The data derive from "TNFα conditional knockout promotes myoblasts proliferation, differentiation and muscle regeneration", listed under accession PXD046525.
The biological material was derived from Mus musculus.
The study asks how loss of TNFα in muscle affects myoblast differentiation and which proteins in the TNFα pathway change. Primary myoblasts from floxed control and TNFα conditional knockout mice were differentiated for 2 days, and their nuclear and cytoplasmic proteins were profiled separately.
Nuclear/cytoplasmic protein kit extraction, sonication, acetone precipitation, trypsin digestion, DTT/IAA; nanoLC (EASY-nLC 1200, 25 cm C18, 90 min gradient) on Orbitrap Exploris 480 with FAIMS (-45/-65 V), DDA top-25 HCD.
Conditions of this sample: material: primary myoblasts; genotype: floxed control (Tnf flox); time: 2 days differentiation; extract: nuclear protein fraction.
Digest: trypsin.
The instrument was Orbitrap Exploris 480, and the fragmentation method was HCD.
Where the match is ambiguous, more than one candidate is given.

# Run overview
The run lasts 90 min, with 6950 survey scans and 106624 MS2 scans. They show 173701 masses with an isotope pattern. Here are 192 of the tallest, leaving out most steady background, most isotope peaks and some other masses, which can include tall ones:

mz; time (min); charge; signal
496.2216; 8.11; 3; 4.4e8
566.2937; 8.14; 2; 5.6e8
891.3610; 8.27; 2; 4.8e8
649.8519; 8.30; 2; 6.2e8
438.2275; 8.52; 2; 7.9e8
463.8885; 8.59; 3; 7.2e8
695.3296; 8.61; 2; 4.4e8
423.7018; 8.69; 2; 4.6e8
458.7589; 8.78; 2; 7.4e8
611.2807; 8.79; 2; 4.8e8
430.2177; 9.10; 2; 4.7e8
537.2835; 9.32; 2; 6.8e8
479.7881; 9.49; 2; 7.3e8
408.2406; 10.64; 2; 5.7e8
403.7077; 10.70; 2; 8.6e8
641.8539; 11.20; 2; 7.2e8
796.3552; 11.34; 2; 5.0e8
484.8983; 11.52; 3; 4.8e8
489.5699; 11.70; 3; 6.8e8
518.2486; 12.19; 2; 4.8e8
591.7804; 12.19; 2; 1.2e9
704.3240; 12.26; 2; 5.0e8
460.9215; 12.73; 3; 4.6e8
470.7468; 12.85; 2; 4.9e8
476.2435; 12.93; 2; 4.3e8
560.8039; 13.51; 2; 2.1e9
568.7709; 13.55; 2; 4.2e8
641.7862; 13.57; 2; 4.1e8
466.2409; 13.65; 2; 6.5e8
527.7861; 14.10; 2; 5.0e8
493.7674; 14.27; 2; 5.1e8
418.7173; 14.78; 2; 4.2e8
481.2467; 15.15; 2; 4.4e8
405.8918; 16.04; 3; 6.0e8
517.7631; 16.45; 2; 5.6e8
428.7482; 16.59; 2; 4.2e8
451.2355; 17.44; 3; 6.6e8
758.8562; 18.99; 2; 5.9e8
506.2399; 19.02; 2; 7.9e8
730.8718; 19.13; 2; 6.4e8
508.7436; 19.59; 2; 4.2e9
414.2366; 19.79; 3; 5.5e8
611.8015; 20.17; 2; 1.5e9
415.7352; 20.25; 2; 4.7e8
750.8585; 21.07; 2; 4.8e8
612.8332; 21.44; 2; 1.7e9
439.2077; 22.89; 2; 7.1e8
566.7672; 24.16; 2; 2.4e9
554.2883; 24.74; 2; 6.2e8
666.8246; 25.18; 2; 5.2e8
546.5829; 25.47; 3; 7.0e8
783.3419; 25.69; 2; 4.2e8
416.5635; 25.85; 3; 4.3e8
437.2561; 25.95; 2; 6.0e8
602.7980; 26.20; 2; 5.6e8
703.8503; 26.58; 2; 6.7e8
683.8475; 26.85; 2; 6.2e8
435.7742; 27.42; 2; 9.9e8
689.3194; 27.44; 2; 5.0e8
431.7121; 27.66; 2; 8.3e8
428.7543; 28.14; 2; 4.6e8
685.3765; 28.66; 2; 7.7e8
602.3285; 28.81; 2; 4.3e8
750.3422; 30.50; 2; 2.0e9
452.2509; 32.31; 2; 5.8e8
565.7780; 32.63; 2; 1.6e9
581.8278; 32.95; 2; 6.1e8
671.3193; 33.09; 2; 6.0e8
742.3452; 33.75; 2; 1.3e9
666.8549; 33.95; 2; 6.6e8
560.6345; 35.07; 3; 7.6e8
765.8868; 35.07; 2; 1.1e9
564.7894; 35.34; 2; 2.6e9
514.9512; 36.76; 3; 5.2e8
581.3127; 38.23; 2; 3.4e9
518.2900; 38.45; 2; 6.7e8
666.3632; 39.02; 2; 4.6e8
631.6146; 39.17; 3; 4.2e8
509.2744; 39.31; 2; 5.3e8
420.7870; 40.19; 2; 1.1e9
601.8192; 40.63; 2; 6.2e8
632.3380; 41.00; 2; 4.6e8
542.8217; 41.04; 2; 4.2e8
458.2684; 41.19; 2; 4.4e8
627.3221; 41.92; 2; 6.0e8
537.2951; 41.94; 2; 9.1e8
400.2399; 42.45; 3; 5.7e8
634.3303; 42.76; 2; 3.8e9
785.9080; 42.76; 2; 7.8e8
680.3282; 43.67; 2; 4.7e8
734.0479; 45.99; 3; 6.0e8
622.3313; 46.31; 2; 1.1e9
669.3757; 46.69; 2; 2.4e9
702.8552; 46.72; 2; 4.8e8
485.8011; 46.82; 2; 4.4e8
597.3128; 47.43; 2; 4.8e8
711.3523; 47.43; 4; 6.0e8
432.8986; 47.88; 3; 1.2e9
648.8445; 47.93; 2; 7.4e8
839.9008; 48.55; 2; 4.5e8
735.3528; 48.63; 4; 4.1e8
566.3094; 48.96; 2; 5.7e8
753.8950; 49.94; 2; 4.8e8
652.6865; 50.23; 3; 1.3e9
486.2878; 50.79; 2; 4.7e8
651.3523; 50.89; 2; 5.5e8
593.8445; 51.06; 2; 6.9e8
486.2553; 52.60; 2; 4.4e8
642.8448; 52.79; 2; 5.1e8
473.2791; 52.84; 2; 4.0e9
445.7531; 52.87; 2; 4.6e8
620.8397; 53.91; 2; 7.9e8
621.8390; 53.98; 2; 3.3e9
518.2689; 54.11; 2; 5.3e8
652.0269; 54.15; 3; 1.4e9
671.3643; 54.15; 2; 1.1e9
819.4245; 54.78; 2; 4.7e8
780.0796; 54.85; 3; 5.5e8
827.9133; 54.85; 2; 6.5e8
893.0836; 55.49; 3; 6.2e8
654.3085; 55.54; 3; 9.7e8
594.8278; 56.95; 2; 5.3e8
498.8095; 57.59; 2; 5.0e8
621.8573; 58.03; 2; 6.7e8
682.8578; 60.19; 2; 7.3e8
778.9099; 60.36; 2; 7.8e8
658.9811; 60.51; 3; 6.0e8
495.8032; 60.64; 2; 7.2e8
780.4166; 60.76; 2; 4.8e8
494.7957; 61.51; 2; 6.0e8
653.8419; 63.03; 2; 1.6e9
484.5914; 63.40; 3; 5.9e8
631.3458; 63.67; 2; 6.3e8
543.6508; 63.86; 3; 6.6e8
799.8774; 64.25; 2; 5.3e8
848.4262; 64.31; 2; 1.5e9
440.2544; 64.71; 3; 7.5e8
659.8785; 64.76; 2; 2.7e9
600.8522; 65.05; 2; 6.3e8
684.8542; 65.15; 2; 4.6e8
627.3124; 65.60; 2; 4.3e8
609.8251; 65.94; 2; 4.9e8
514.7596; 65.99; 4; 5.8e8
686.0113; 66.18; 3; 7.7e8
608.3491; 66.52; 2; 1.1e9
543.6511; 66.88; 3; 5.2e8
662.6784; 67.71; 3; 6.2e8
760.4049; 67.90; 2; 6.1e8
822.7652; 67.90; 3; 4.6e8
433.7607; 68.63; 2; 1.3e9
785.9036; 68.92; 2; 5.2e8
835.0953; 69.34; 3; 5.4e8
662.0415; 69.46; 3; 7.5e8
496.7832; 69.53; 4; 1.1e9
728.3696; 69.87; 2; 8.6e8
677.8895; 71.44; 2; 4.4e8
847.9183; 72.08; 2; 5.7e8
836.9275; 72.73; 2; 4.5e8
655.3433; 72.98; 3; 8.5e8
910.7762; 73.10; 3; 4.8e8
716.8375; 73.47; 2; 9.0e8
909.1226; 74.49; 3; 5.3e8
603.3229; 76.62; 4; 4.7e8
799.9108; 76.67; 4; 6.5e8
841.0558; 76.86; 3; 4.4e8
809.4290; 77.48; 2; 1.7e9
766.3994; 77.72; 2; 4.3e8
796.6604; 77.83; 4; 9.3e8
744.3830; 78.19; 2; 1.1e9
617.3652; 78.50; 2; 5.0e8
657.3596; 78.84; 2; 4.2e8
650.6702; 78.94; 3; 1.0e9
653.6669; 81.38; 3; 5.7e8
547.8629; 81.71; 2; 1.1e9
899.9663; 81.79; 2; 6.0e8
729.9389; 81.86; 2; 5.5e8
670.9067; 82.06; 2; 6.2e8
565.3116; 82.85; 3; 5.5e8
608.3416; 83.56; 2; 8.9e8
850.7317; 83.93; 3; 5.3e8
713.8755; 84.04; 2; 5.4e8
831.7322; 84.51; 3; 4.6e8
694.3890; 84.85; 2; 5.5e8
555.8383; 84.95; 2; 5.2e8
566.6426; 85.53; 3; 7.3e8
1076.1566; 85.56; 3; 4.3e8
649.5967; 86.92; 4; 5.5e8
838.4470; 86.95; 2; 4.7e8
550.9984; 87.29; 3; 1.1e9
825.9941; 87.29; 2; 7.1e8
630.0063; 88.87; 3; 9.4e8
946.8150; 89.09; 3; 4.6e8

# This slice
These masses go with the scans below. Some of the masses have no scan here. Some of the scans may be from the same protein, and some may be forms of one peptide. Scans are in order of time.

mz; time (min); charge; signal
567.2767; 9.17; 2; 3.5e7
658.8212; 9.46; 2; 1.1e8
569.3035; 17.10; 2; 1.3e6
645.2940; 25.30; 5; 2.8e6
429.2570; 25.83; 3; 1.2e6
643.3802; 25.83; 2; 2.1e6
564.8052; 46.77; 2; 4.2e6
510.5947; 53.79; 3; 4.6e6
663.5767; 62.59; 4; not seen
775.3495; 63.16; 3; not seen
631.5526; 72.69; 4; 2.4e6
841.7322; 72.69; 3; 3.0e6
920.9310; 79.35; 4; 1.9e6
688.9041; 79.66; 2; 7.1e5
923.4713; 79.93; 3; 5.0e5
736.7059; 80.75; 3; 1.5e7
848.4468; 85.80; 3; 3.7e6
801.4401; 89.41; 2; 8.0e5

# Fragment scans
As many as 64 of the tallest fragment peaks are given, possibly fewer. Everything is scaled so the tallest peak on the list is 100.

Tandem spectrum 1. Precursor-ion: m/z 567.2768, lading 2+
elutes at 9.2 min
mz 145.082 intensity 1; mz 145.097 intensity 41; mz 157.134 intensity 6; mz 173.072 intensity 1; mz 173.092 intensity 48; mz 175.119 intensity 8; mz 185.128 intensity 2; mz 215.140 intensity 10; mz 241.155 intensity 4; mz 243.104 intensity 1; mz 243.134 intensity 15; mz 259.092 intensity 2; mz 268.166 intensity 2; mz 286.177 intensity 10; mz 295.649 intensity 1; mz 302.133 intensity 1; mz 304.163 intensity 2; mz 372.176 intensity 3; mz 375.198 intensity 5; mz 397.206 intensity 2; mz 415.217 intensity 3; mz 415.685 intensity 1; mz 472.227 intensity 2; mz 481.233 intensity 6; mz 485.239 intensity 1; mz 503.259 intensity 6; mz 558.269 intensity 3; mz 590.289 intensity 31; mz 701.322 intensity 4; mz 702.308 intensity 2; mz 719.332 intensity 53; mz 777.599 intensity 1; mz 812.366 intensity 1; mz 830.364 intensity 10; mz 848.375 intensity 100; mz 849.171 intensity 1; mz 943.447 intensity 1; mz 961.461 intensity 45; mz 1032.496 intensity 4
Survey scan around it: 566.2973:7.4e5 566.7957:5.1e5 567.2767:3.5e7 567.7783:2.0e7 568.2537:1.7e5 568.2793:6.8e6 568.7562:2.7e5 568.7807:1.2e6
What each peak is: 175.119 is y1 | 304.163 is y2 | 375.198 is y3 | 503.259 is y4 | 590.289 is y5 | 295.649 is y5(2+) | 719.332 is y6 | 848.375 is y7 | 961.461 is y8 | 481.233 is y8(2+) | 1032.496 is y9 | 173.092 is b2 | 286.177 is b3 | 415.217 is b4 | 701.322 is y6-H2O | 702.308 is y6-NH3 | 830.364 is y7-H2O | 415.685 is y7-H2O(2+) | 943.447 is y8-H2O | 472.227 is y8-H2O(2+) | 268.166 is b3-H2O | 397.206 is b4-H2O | 145.097 is a2 | 558.269 is parent-H2O(2+) | 157.134 is internal AI-CO | 185.128 is internal AI | 215.140 is internal IE-CO | 243.134 is internal IE | 259.092 is internal EE | 372.176 is internal IEE
Potential peptides:
1. TAIEESQAER - 99%

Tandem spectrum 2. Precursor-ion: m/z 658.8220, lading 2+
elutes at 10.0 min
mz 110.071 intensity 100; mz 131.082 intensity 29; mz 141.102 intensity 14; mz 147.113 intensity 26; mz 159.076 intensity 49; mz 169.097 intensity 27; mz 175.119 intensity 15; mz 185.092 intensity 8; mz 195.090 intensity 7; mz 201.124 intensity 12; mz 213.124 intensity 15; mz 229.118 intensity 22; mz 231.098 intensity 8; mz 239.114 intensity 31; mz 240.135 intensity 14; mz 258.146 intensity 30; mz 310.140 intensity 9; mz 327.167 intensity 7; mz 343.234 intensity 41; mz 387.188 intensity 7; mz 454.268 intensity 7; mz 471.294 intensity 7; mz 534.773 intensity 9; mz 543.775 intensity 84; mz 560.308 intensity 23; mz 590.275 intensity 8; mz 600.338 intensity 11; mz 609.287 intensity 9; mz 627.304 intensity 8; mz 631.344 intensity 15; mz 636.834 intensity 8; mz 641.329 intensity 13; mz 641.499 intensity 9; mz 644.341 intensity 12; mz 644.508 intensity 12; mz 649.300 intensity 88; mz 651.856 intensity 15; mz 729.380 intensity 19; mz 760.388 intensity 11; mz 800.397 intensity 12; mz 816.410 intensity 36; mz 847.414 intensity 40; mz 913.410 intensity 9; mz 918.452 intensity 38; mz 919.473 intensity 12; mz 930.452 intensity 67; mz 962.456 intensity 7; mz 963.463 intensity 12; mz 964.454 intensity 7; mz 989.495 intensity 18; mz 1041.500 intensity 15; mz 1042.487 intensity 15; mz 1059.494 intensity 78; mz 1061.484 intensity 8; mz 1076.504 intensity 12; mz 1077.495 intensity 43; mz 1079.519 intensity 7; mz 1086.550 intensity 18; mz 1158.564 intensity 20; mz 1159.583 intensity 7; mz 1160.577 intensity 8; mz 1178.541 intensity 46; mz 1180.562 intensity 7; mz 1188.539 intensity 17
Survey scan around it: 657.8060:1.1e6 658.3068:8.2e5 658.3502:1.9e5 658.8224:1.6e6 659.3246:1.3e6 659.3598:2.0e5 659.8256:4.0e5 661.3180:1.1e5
What each peak is: 147.113 is y1 | 343.234 is y3 | 471.294 is y4 | 600.338 is y5 | 729.380 is y6 | 816.410 is y7 | 930.452 is y8 | 1059.494 is y9 | 1158.564 is y10 | 159.076 is b2 | 258.146 is b3 | 387.188 is b4 | 454.268 is y4-NH3 | 240.135 is b3-H2O | 131.082 is a2
Potential peptides:
1. SAVENSEEQPVK - 99%
Looks chimeric with: ETPAASEAPSSAAK, charge 2, m/z 658.82; its peaks: 231.098 is b2 | 631.344 is y7 | 760.388 is y8 | 847.414 is y9 | 918.452 is y10 | 989.495 is y11 | 1086.550 is y12

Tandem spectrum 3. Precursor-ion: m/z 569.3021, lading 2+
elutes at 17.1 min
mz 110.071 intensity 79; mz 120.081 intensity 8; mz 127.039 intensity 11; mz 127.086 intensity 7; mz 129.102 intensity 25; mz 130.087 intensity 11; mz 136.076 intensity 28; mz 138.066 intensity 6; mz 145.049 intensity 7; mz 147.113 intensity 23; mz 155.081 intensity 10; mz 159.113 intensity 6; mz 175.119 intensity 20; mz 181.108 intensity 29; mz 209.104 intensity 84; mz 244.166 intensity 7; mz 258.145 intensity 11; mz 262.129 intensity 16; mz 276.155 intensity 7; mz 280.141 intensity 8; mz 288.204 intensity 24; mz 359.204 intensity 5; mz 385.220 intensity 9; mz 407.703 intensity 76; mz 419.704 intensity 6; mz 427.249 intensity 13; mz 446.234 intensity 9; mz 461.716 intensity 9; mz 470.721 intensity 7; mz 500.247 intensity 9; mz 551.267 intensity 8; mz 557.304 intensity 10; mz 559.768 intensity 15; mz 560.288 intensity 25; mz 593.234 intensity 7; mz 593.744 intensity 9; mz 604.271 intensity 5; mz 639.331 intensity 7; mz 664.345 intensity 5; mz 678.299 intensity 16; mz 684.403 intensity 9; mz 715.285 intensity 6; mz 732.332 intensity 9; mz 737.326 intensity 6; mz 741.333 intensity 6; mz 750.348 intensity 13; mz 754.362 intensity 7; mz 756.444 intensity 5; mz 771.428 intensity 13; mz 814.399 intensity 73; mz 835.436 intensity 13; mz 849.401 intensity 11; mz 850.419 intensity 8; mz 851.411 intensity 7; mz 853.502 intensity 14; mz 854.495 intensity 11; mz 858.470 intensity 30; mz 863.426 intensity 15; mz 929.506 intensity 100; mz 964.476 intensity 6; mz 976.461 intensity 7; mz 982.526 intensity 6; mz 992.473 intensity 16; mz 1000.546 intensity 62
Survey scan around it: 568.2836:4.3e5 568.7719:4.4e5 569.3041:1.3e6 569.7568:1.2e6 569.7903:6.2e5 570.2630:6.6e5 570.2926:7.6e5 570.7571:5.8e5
What each peak is: 175.119 is y1 | 288.204 is y2 | 684.403 is y6 | 858.470 is y8 | 929.506 is y9 | 1000.546 is y10 | 209.104 is b2 | 280.141 is b3 | 737.326 is b8 | 982.526 is y10-H2O | 262.129 is b3-H2O | 181.108 is a2 | 127.086 is internal GP-CO | 155.081 is internal GP | 110.071 is H immonium
Potential peptides:
1. HAASSGPELLR - 90%

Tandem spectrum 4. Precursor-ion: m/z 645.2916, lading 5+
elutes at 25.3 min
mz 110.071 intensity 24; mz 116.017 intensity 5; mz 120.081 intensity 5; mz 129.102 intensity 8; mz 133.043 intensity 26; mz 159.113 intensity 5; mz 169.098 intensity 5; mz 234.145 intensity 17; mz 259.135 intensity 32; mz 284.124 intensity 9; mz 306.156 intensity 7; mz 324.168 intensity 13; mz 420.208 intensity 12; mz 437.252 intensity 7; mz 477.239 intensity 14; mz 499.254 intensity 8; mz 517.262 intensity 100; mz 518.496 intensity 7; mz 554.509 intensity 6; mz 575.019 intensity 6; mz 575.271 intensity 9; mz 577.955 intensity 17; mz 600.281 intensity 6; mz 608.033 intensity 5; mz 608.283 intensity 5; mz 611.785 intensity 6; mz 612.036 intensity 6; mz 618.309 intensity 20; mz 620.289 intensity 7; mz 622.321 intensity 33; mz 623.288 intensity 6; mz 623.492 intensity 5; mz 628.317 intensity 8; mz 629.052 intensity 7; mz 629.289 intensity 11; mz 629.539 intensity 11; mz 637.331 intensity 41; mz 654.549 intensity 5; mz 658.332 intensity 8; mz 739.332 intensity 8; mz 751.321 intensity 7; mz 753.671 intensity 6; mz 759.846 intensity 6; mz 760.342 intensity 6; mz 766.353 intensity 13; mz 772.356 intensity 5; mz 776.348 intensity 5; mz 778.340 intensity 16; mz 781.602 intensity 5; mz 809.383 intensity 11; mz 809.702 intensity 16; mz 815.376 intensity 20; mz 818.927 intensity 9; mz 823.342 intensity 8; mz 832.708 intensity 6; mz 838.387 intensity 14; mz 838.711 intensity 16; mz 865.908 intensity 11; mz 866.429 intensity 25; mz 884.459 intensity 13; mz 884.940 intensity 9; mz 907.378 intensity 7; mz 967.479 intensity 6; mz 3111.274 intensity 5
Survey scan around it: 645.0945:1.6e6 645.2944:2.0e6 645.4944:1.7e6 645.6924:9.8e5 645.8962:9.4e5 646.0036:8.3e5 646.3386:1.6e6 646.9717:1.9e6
What each peak is: 234.145 is y2 | 420.208 is y4 | 517.262 is y5 | 259.135 is y5(2+) | 618.309 is y6 | 778.340 is y7 | 907.378 is y8 | 751.321 is y14(2+) | 823.342 is y16(2+) | 324.168 is b3 | 437.252 is b4 | 658.332 is b12(2+) | 129.102 is y1-H2O | 499.254 is y5-H2O | 169.098 is b2-H2O | 306.156 is b3-H2O | 809.383 is b15-NH3(2+) | 159.113 is a2 | 284.124 is internal PGE | 110.071 is H immonium | 120.081 is F immonium | 133.043 is C(cam) immonium
Potential peptides:
1. VSHITFAHEVGHN[Deamidated]FGSPHDSGTEC[Carbamidomethyl]TPGESK - 60%
2. VSHITFAHEVGHNFGSPHDSGTEC[Carbamidomethyl]TPGESK with an M+1 precursor - 25%

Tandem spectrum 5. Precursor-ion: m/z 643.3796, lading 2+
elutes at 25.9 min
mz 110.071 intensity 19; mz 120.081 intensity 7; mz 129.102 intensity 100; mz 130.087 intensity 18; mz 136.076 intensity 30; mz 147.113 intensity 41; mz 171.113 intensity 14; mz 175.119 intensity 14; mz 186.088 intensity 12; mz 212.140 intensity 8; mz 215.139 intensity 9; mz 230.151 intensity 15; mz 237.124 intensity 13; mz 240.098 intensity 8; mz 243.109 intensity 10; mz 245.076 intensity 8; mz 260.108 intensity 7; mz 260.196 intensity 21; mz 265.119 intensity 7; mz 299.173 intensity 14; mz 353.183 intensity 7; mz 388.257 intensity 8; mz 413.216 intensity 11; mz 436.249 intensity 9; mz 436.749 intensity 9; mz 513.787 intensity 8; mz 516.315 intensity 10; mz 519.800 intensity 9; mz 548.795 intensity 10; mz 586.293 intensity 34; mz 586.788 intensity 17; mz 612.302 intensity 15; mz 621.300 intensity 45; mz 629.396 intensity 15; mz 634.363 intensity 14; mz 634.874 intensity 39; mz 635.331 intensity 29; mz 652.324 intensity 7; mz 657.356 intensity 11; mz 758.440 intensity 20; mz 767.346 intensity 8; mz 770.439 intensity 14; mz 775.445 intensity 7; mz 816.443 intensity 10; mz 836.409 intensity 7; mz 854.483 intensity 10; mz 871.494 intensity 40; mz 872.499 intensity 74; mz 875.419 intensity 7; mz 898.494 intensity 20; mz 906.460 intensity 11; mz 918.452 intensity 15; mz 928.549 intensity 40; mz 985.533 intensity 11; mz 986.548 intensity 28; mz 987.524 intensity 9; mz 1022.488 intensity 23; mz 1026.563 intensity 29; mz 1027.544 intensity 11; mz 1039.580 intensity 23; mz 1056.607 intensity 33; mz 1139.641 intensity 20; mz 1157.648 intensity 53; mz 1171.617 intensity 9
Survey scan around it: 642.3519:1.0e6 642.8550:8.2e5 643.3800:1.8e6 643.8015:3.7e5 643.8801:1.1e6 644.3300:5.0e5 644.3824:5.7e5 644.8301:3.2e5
What each peak is: 147.113 is y1 | 260.196 is y2 | 388.257 is y3 | 516.315 is y4 | 629.396 is y5 | 758.440 is y6 | 928.549 is y8 | 1056.607 is y9 | 1157.648 is y10 | 230.151 is b2 | 657.356 is b6 | 770.439 is b7 | 898.494 is b8 | 1026.563 is b9 | 513.787 is b9(2+) | 1139.641 is b10 | 129.102 is y1-H2O | 130.087 is y1-NH3 | 854.483 is y7-NH3 | 1039.580 is y9-NH3 | 519.800 is y9-H2O(2+) | 212.140 is b2-H2O | 634.363 is parent-H2O(2+) | 634.874 is parent-NH3(2+) | 299.173 is internal QGL
Potential peptides:
1. KTQGLELQQIK - 99%

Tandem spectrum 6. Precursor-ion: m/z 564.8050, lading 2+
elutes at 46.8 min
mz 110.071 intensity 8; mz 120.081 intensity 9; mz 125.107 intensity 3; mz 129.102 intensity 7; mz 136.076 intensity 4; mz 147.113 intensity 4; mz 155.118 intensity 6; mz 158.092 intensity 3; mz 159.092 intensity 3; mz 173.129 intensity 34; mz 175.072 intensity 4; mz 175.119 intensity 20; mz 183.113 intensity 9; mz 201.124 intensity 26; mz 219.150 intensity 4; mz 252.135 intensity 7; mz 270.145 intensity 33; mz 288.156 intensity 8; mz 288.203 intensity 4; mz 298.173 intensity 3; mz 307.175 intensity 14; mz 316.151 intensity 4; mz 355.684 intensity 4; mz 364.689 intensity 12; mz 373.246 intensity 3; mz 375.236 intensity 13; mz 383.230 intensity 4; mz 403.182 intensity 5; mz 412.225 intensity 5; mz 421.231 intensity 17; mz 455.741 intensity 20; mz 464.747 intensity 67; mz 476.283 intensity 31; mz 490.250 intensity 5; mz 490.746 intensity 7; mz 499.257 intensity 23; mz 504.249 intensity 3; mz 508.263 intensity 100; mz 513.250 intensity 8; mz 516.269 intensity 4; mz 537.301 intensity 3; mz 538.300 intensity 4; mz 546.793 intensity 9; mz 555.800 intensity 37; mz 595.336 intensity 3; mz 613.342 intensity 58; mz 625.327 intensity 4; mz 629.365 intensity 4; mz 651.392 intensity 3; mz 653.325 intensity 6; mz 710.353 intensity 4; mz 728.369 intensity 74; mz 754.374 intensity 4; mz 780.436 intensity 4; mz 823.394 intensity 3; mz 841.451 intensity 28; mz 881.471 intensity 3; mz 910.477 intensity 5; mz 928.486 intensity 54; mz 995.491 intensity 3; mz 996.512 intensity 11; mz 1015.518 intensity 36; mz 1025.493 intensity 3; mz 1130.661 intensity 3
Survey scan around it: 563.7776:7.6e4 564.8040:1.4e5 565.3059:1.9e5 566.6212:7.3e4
What each peak is: none made
Potential peptides: unidentified

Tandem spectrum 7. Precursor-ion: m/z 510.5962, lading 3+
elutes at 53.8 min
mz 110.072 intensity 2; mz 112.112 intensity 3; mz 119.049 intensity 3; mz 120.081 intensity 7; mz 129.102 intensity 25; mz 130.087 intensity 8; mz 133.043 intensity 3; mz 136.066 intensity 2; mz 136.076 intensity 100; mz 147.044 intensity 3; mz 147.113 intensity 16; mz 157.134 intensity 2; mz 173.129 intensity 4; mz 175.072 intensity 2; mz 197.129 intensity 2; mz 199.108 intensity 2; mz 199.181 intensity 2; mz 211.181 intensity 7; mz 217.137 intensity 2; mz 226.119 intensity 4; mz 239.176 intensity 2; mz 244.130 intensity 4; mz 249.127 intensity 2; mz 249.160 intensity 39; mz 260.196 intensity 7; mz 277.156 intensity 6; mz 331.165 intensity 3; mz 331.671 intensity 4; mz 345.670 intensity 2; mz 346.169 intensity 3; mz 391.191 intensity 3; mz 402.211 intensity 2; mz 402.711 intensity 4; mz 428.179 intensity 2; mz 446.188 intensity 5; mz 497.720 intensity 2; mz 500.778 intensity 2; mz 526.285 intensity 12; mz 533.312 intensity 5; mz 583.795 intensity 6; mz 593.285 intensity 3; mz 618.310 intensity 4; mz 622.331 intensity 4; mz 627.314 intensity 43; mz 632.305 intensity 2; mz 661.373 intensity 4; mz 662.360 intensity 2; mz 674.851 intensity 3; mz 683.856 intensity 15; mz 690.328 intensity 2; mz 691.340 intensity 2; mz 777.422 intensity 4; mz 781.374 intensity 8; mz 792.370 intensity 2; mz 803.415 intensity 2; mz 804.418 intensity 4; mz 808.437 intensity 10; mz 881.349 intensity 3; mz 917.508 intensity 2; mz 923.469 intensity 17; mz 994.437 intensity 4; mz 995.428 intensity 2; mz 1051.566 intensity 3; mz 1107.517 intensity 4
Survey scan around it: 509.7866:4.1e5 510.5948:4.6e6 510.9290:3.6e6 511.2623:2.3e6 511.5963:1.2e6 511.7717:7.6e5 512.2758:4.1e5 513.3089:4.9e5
What each peak is: 147.113 is y1 | 260.196 is y2 | 533.312 is y4 | 661.373 is y5 | 808.437 is y6 | 923.469 is y7 | 1051.566 is y8 | 526.285 is y8(2+) | 583.795 is y9(2+) | 627.314 is y10(2+) | 683.856 is y11(2+) | 277.156 is b2 | 129.102 is y1-H2O | 130.087 is y1-NH3 | 618.310 is y10-H2O(2+) | 674.851 is y11-H2O(2+) | 249.160 is a2 | 244.130 is internal DK | 446.188 is internal SDKD | 120.081 is F immonium | 133.043 is C(cam) immonium | 136.076 is Y immonium
Potential peptides:
1. YLSDKDFQC[Carbamidomethyl]LIK - 99%

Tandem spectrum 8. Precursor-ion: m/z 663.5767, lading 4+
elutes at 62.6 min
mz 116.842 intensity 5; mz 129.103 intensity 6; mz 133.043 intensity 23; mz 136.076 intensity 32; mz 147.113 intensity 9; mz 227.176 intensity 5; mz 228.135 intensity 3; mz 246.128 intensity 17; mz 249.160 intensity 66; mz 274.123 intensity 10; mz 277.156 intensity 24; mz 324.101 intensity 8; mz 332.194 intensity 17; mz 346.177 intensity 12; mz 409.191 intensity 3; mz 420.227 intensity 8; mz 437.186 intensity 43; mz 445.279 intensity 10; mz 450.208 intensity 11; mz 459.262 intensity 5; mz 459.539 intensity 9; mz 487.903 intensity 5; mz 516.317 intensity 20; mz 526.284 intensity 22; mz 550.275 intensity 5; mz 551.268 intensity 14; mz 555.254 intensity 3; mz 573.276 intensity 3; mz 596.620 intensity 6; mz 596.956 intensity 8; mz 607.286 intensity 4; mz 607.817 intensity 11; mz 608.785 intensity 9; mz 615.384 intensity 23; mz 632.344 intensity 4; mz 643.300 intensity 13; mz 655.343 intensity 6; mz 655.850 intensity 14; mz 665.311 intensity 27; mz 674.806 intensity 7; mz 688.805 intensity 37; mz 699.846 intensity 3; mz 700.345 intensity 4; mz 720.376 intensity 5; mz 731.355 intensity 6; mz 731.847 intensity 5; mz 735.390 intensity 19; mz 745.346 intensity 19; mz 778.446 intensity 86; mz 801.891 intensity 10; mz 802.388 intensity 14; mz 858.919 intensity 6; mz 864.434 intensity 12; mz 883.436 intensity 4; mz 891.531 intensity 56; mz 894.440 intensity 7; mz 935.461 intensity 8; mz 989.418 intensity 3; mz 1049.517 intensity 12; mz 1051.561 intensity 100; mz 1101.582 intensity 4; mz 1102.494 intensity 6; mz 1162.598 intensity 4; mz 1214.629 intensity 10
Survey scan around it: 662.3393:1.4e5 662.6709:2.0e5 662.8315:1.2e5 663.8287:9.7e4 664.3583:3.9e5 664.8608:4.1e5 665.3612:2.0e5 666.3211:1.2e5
What each peak is: 147.113 is y1 | 420.227 is y3 | 551.268 is y4 | 735.390 is y6 | 864.434 is y7 | 935.461 is y8 | 1049.517 is y9 | 1162.598 is y10 | 555.254 is b5 | 608.785 is b11(2+) | 688.805 is b12(2+) | 459.539 is b12(3+) | 745.346 is b13(2+) | 801.891 is b14(2+) | 858.919 is b15(2+) | 894.440 is b16(2+) | 596.620 is b16(3+) | 129.103 is y1-H2O | 133.043 is C(cam) immonium | 596.956 is b16(3+) M+1 | 802.388 is b14(2+) M+1
Potential peptides:
1. KDSSHPVHVDNC[Carbamidomethyl]ILNAEALMC[Carbamidomethyl]IK - 99%
Looks chimeric with: LYC[Carbamidomethyl]IYVAIGQK, charge 2, m/z 664.36; its peaks: 277.156 is b2 | 332.194 is y3 | 437.186 is b3 | 445.279 is y4 | 516.317 is y5 | 615.384 is y6 | 778.446 is y7 | 883.436 is b7 | 891.531 is y8 | 1051.561 is y9 | 1214.629 is y10

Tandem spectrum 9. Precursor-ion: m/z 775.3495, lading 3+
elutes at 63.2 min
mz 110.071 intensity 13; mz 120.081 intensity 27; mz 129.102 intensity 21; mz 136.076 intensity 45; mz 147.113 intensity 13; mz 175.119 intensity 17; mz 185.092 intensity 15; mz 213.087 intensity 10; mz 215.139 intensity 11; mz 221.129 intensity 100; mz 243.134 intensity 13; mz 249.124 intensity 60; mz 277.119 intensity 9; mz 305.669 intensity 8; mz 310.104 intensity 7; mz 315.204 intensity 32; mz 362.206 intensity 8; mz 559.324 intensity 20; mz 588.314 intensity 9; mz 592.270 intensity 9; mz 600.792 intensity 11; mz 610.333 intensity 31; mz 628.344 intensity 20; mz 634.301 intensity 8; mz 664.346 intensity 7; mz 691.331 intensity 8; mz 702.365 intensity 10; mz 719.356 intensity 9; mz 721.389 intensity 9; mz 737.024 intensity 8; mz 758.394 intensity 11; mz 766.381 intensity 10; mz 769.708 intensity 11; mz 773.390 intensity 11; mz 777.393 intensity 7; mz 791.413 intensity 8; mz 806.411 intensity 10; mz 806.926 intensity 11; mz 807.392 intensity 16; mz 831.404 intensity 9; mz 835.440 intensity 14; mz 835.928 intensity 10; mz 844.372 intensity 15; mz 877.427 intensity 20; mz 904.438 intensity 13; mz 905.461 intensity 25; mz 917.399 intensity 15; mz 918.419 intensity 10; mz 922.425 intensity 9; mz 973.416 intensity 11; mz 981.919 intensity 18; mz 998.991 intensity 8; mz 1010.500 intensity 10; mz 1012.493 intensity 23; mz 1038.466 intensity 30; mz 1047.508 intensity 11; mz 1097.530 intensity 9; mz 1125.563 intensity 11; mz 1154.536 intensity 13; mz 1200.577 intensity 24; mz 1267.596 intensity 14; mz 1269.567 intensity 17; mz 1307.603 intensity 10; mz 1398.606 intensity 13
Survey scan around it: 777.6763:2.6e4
What each peak is: 147.113 is y1 | 315.204 is y3 | 559.324 is y5 | 719.356 is y6 | 877.427 is y8 | 1154.536 is y11 | 1269.567 is y12 | 1398.606 is y13 | 917.399 is y16(2+) | 981.919 is y17(2+) | 1038.466 is y18(2+) | 249.124 is b2 | 362.206 is b3 | 129.102 is y1-H2O | 973.416 is y17-NH3(2+) | 221.129 is a2 | 215.139 is internal LE-CO | 243.134 is internal LE | 277.119 is internal EF | 120.081 is F immonium | 136.076 is Y immonium
Potential peptides:
1. TFLEFC[Carbamidomethyl]KEN[Deamidated]GGYTGC[Carbamidomethyl]PFPAK - 98%

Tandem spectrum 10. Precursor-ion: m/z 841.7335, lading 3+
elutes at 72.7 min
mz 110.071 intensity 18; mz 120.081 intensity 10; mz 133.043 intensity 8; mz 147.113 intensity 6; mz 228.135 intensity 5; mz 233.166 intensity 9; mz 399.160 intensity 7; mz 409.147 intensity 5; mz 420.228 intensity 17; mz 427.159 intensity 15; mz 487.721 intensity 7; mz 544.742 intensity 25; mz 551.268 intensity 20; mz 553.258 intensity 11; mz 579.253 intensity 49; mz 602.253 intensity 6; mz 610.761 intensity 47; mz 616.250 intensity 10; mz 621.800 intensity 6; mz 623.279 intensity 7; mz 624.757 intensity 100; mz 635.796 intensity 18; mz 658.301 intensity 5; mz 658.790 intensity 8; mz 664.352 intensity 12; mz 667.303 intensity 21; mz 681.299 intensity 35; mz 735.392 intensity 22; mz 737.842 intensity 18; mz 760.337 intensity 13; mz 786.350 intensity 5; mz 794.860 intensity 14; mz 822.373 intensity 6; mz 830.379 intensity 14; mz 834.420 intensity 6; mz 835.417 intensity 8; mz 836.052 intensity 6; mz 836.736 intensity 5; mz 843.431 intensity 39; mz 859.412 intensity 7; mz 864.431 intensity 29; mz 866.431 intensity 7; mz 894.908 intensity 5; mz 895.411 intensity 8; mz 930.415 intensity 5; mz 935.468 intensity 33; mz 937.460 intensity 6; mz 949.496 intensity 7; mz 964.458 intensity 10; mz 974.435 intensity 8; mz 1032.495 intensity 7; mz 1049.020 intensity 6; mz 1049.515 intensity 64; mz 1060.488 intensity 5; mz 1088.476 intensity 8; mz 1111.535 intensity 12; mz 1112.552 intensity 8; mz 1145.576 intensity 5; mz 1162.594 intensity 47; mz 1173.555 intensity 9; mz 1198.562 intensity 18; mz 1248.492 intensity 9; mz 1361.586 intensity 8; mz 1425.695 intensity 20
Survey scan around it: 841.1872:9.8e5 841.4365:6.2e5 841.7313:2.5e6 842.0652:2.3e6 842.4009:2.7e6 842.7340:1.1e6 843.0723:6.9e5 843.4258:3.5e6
Against scan 8, the neutral mass is about 128.10 Da lighter. Shared peaks include that scan's y1, y3, y4, y6, y7, y8, y9 and y10. Shifted by that mass, divided by the ion's charge: that scan's b5 to 427.159 (b4 here), b11(2+) to 544.742 (b10(2+) here), b12(2+) to 624.757 (b11(2+) here), b13(2+) to 681.299 (b12(2+) here), b14(2+) to 737.842 (b13(2+) here).
What each peak is: 147.113 is y1 | 420.228 is y3 | 551.268 is y4 | 664.352 is y5 | 735.392 is y6 | 864.431 is y7 | 935.468 is y8 | 1049.515 is y9 | 1162.594 is y10 | 1049.020 is y18(2+) | 427.159 is b4 | 623.279 is b6 | 760.337 is b7 | 859.412 is b8 | 974.435 is b9 | 487.721 is b9(2+) | 1088.476 is b10 | 544.742 is b10(2+) | 624.757 is b11(2+) | 1361.586 is b12 | 681.299 is b12(2+) | 737.842 is b13(2+) | 794.860 is b14(2+) | 830.379 is b15(2+) | 894.908 is b16(2+) | 930.415 is b17(2+) | 1032.495 is y9-NH3 | 1145.576 is y10-NH3 | 409.147 is b4-H2O | 616.250 is b11-NH3(2+) | 786.350 is b14-NH3(2+) | 399.160 is a4 | 1060.488 is a10 | 836.052 is parent-NH3(3+) | 228.135 is internal LN | 110.071 is H immonium | 133.043 is C(cam) immonium | 895.411 is b16(2+) M+1
Potential peptides:
1. DSSHPVHVDNC[Carbamidomethyl]ILNAEALMC[Carbamidomethyl]IK - 99%

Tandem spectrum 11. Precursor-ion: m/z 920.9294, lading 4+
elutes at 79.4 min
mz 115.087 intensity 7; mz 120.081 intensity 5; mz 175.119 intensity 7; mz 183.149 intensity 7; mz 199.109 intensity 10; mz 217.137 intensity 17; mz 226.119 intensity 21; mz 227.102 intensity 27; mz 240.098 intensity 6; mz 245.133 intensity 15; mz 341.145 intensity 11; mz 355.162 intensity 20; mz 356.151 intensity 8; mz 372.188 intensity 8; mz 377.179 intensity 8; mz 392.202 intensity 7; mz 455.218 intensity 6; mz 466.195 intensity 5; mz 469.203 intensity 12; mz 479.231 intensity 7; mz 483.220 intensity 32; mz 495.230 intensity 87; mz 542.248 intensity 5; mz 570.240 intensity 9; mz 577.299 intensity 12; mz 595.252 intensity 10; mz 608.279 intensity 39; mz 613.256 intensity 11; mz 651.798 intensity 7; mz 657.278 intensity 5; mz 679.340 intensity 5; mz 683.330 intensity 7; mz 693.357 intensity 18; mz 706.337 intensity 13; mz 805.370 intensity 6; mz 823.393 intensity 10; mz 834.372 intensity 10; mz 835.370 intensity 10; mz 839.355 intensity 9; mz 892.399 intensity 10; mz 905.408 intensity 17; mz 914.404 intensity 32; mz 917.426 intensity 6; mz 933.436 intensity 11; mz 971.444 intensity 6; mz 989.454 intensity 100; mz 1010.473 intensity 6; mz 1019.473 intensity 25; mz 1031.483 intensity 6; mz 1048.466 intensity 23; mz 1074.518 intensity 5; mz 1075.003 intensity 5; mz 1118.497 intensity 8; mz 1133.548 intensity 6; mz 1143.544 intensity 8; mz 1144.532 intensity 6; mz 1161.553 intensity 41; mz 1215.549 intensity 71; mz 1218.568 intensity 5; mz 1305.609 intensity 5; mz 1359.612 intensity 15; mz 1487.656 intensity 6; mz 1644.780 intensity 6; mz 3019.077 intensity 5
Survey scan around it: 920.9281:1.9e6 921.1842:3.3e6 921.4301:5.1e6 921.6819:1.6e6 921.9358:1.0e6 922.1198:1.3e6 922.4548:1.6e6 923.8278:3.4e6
What each peak is: 175.119 is y1 | 377.179 is y3 | 577.299 is y5 | 706.337 is y6 | 835.370 is y7 | 892.399 is y8 | 989.454 is y9 | 495.230 is y9(2+) | 1118.497 is y10 | 1215.549 is y11 | 608.279 is y11(2+) | 651.798 is y12(2+) | 1359.612 is y13 | 1487.656 is y14 | 914.404 is y17(2+) | 1019.473 is y19(2+) | 245.133 is b2 | 392.202 is b3 | 479.231 is b4 | 834.372 is b7 | 933.436 is b8 | 1048.466 is b9 | 1161.553 is b10 | 971.444 is y9-H2O | 905.408 is y17-H2O(2+) | 1010.473 is y19-H2O(2+) | 1075.003 is y20-NH3(2+) | 1143.544 is b10-H2O | 217.137 is a2 | 1133.548 is a10 | 199.109 is internal PE-CO | 226.119 is internal PQ | 227.102 is internal PE | 341.145 is internal PDQ | 355.162 is internal PQE | 469.203 is internal PDQQ | 483.220 is internal PQEQ | 570.240 is internal PEEVD | 613.256 is internal PDQQGS | 679.340 is internal PLPDQQ | 683.330 is internal PEEVDL | 693.357 is internal PQEQPL | 120.081 is F immonium
Potential peptides:
1. MLFSPEEVDLPQEQPLPDQQGSPEPGEESLSDR - 99%

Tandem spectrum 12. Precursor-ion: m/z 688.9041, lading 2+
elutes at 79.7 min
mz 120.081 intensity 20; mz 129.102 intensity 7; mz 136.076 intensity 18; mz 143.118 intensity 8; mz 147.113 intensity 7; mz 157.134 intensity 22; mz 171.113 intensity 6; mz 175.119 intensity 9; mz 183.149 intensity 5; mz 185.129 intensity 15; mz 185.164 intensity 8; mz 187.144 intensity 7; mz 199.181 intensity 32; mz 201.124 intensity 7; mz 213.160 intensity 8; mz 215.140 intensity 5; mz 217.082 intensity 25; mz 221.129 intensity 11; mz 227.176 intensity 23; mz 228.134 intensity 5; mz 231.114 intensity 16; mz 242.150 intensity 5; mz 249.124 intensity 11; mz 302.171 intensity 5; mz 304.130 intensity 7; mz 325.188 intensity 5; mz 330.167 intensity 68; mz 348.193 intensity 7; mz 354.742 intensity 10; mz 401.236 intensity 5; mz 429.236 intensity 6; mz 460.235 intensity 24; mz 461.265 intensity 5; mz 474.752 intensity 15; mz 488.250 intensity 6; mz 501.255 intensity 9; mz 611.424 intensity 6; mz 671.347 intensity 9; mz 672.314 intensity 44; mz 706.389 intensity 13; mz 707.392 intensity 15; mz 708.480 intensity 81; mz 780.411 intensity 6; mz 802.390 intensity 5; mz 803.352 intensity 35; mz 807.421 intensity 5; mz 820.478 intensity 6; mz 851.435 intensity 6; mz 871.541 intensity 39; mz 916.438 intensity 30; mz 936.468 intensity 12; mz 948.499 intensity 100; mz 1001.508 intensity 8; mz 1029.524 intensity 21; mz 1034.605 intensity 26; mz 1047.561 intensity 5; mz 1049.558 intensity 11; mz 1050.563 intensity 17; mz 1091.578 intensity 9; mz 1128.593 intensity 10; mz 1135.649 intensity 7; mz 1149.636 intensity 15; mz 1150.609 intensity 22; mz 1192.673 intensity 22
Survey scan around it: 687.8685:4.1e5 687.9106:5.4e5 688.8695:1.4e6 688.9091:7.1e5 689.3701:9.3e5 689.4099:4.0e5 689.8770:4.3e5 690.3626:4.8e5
What each peak is: 175.119 is y1 | 611.424 is y5 | 708.480 is y6 | 354.742 is y6(2+) | 871.541 is y7 | 1034.605 is y8 | 1135.649 is y9 | 1192.673 is y10 | 185.129 is b2 | 242.150 is b3 | 325.188 is b4-H2O | 488.250 is b5-H2O | 157.134 is a2 | 136.076 is Y immonium
Potential peptides:
1. ALGTYYPPILLR - 99%

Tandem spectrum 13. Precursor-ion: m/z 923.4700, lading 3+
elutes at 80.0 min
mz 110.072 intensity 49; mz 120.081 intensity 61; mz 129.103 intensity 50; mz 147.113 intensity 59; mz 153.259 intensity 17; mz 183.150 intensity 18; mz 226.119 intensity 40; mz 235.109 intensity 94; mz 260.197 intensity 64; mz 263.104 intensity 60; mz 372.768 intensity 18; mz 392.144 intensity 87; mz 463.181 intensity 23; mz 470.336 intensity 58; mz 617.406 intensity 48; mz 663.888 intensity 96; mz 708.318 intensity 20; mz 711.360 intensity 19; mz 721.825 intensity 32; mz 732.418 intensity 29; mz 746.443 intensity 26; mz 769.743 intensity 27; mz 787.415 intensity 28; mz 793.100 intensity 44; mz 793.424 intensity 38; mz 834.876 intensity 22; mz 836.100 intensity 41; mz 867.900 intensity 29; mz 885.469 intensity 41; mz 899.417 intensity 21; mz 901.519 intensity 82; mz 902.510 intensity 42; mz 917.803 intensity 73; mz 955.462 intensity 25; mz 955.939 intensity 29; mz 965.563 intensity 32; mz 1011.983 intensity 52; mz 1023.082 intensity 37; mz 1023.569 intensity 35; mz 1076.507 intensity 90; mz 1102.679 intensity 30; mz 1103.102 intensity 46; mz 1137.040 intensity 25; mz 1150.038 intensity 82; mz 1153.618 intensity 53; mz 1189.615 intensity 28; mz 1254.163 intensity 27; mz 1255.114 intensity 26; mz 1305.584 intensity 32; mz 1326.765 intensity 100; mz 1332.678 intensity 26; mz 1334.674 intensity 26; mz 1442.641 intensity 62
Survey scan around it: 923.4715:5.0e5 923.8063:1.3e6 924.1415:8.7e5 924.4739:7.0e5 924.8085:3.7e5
What each peak is: 147.113 is y1 | 260.197 is y2 | 470.336 is y4 | 617.406 is y5 | 746.443 is y6 | 1326.765 is y11 | 663.888 is y11(2+) | 732.418 is y12(2+) | 901.519 is y15(2+) | 965.563 is y16(2+) | 1023.082 is y17(2+) | 1103.102 is y18(2+) | 1153.618 is y19(2+) | 263.104 is b2 | 392.144 is b3 | 463.181 is b4 | 1305.584 is b11 | 1442.641 is b12 | 721.825 is b12(2+) | 1011.983 is b17(2+) | 1076.507 is b18(2+) | 1150.038 is b19(2+) | 1255.114 is b21(2+) | 129.103 is y1-H2O | 235.109 is a2 | 917.803 is parent-NH3(3+) | 226.119 is internal PQ | 110.072 is H immonium | 120.081 is F immonium
Potential peptides:
1. DFEATC[Carbamidomethyl]DKPQIHPQEIIEFPILK - 99%

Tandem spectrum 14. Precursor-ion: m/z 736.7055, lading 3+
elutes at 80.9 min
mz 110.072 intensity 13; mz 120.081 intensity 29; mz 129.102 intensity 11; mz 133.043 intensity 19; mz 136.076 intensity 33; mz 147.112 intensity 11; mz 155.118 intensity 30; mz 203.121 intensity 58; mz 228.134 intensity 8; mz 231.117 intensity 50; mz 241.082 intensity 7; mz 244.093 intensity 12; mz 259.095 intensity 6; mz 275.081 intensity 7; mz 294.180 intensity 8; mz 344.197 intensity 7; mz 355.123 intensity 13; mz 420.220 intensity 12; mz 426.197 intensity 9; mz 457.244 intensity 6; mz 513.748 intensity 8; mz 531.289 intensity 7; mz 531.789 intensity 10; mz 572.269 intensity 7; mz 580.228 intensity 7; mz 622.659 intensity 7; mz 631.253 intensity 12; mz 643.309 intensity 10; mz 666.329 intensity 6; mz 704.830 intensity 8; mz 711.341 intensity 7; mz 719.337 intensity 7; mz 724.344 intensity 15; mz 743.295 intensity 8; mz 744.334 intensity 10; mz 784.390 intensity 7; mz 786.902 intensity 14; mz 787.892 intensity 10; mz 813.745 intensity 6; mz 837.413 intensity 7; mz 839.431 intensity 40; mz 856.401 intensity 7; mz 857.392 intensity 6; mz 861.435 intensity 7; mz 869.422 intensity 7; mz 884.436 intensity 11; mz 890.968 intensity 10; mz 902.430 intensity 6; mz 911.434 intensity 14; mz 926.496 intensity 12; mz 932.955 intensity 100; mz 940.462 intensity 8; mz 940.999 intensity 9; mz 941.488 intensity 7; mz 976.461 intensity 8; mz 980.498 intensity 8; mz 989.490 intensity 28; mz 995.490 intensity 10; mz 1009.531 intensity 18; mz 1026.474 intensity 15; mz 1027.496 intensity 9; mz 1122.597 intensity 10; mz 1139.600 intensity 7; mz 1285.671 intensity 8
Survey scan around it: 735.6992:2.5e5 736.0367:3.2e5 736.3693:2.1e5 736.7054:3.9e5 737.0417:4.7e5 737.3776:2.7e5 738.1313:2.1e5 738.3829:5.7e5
What each peak is: 147.112 is y1 | 294.180 is y2 | 457.244 is y3 | 572.269 is y4 | 643.309 is y5 | 839.431 is y7 | 420.220 is y7(2+) | 1009.531 is y9 | 1285.671 is y11 | 884.436 is y15(2+) | 932.955 is y16(2+) | 989.490 is y17(2+) | 231.117 is b2 | 344.197 is b3 | 129.102 is y1-H2O | 980.498 is y17-H2O(2+) | 203.121 is a2 | 580.228 is internal PGQC[Carbamidomethyl]H | 743.295 is internal PGQC[Carbamidomethyl]HY | 110.072 is H immonium | 120.081 is F immonium | 133.043 is C(cam) immonium | 136.076 is Y immonium
Potential peptides:
1. VMLPGQC[Carbamidomethyl]HYLGLPVADYFK - 99%

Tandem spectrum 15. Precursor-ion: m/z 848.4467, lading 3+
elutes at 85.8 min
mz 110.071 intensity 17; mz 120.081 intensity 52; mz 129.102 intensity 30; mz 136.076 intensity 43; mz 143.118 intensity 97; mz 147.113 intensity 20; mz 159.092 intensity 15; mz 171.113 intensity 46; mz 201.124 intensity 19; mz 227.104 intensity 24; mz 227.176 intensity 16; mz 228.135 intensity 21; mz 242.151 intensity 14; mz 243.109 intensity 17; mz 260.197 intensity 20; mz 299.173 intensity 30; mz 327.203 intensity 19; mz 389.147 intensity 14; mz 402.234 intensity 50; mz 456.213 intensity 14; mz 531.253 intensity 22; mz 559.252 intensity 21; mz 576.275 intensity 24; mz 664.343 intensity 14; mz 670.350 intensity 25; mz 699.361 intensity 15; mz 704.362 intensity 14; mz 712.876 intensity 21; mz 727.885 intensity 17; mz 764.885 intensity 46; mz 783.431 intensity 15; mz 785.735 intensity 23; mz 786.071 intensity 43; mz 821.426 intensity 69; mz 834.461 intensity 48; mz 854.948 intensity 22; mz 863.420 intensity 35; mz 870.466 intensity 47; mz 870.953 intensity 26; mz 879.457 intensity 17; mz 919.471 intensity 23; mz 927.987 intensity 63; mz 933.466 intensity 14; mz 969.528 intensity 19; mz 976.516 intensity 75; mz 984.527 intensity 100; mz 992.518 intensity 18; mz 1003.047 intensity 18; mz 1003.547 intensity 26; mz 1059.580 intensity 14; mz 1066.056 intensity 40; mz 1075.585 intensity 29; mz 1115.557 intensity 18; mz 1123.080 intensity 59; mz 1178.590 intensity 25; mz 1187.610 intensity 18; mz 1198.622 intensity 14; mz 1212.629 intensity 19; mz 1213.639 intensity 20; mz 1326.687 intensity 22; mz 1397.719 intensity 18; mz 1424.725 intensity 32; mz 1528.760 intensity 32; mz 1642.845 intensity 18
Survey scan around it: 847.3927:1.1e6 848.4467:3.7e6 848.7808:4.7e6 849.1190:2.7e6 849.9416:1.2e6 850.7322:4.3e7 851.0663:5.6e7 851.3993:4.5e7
What each peak is: 147.113 is y1 | 260.197 is y2 | 863.420 is y7 | 976.516 is y8 | 1075.585 is y9 | 1212.629 is y10 | 1326.687 is y11 | 1397.719 is y12 | 699.361 is y12(2+) | 1528.760 is y13 | 764.885 is y13(2+) | 821.426 is y14(2+) | 870.953 is y15(2+) | 927.987 is y16(2+) | 984.527 is y17(2+) | 1066.056 is y18(2+) | 1123.080 is y19(2+) | 171.113 is b2 | 299.173 is b3 | 576.275 is b5 | 129.102 is y1-H2O | 919.471 is y16-NH3(2+) | 1178.590 is y20-NH3(2+) | 559.252 is b5-NH3 | 143.118 is a2 | 201.124 is internal LS | 227.176 is internal LL | 228.135 is internal LN | 242.151 is internal LQ | 243.109 is internal QN | 327.203 is internal LNV | 110.071 is H immonium | 136.076 is Y immonium | 1213.639 is y10 M+1
Potential peptides:
1. GLQNYLNVIMANHVLSNC[Carbamidomethyl]ELLK - 99%

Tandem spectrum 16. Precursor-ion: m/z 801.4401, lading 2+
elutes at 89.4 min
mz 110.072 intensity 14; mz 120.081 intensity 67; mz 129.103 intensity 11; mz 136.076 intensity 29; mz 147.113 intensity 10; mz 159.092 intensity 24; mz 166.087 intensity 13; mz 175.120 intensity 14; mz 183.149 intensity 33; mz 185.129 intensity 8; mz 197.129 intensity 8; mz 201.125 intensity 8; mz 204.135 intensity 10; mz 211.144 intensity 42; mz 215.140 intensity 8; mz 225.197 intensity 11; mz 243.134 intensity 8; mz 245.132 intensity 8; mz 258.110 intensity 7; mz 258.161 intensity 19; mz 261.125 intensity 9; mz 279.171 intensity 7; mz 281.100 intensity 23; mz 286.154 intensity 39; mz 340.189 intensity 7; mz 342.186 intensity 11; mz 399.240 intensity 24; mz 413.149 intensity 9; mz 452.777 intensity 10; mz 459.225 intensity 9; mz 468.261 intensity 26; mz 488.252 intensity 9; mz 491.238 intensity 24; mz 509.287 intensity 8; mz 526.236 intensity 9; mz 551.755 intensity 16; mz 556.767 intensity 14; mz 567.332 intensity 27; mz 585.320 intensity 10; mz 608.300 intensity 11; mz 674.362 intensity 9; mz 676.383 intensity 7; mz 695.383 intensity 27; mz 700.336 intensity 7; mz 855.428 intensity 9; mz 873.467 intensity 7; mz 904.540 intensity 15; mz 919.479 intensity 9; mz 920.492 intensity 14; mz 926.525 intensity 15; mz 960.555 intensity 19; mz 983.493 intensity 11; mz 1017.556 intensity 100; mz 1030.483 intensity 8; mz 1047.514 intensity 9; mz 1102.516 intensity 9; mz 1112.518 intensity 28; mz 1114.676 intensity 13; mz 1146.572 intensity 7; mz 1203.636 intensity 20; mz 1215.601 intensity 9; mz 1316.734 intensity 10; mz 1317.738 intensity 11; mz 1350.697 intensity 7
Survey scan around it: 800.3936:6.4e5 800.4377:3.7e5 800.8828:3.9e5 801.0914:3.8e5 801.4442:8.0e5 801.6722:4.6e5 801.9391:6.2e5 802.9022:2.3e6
What each peak is: 175.120 is y1 | 676.383 is y6 | 920.492 is y8 | 1017.556 is y9 | 509.287 is y9(2+) | 1203.636 is y10 | 1316.734 is y11 | 286.154 is b2 | 399.240 is b3 | 585.320 is b4 | 258.161 is a2 | 342.186 is internal PML | 120.081 is F immonium | 159.092 is W immonium | 1317.738 is y11 M+1
Potential peptides:
1. WVLWPMLFPVASR - 99%

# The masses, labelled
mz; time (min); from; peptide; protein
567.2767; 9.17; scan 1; TAIEESQAER; P3h1
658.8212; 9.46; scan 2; SAVENSEEQPVK; Pxk
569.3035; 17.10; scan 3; HAASSGPELLR; Adam10
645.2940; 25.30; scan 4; VSHITFAHEVGHN[Deamidated]FGSPHDSGTEC[Carbamidomethyl]TPGESK (uncertain); Adam10
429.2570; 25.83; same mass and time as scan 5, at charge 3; KTQGLELQQIK; Pxk
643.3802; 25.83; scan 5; KTQGLELQQIK; Pxk
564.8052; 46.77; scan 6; no label; -
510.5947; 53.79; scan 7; YLSDKDFQC[Carbamidomethyl]LIK; Pxk
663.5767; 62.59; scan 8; KDSSHPVHVDNC[Carbamidomethyl]ILNAEALMC[Carbamidomethyl]IK; P3h1
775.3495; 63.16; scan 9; TFLEFC[Carbamidomethyl]KEN[Deamidated]GGYTGC[Carbamidomethyl]PFPAK; Mov10
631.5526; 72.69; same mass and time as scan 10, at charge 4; DSSHPVHVDNC[Carbamidomethyl]ILNAEALMC[Carbamidomethyl]IK; P3h1
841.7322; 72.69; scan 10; DSSHPVHVDNC[Carbamidomethyl]ILNAEALMC[Carbamidomethyl]IK; P3h1
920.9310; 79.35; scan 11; MLFSPEEVDLPQEQPLPDQQGSPEPGEESLSDR; P3h1
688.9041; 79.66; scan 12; ALGTYYPPILLR; Mov10
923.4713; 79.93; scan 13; DFEATC[Carbamidomethyl]DKPQIHPQEIIEFPILK; Eri3
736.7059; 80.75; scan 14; VMLPGQC[Carbamidomethyl]HYLGLPVADYFK; Eri3
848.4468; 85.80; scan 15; GLQNYLNVIMANHVLSNC[Carbamidomethyl]ELLK; Pxk
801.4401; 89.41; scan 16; WVLWPMLFPVASR; Mov10

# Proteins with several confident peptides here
- Scans 1, 8, 10 and 11: 4 peptides of Prolyl 3-hydroxylase 1 (P3h1, Q3V1T4). These scans cover residues 573-605 and 699-731 of its 739 residues.
- Scans 2, 5, 7 and 15: 4 peptides of PX domain-containing protein kinase-like protein (Pxk, Q8BX57). These scans cover residues 95-116, 188-199, 256-266 and 470-481 of its 582 residues.
- Scans 3 and 4: 2 peptides of Disintegrin and metalloproteinase domain-containing protein 10 (Adam10, O35598). These scans cover residues 201-211 and 377-406 of its 749 residues.
- Scans 9, 12 and 16: 3 peptides of Putative helicase MOV-10 (Mov10, P23249). These scans cover residues 291-302, 468-480 and 934-953 of its 1004 residues.
- Scans 13 and 14: 2 peptides of ERI1 exoribonuclease 3 (Eri3, Q8C460). These scans cover residues 150-172 and 252-270 of its 337 residues.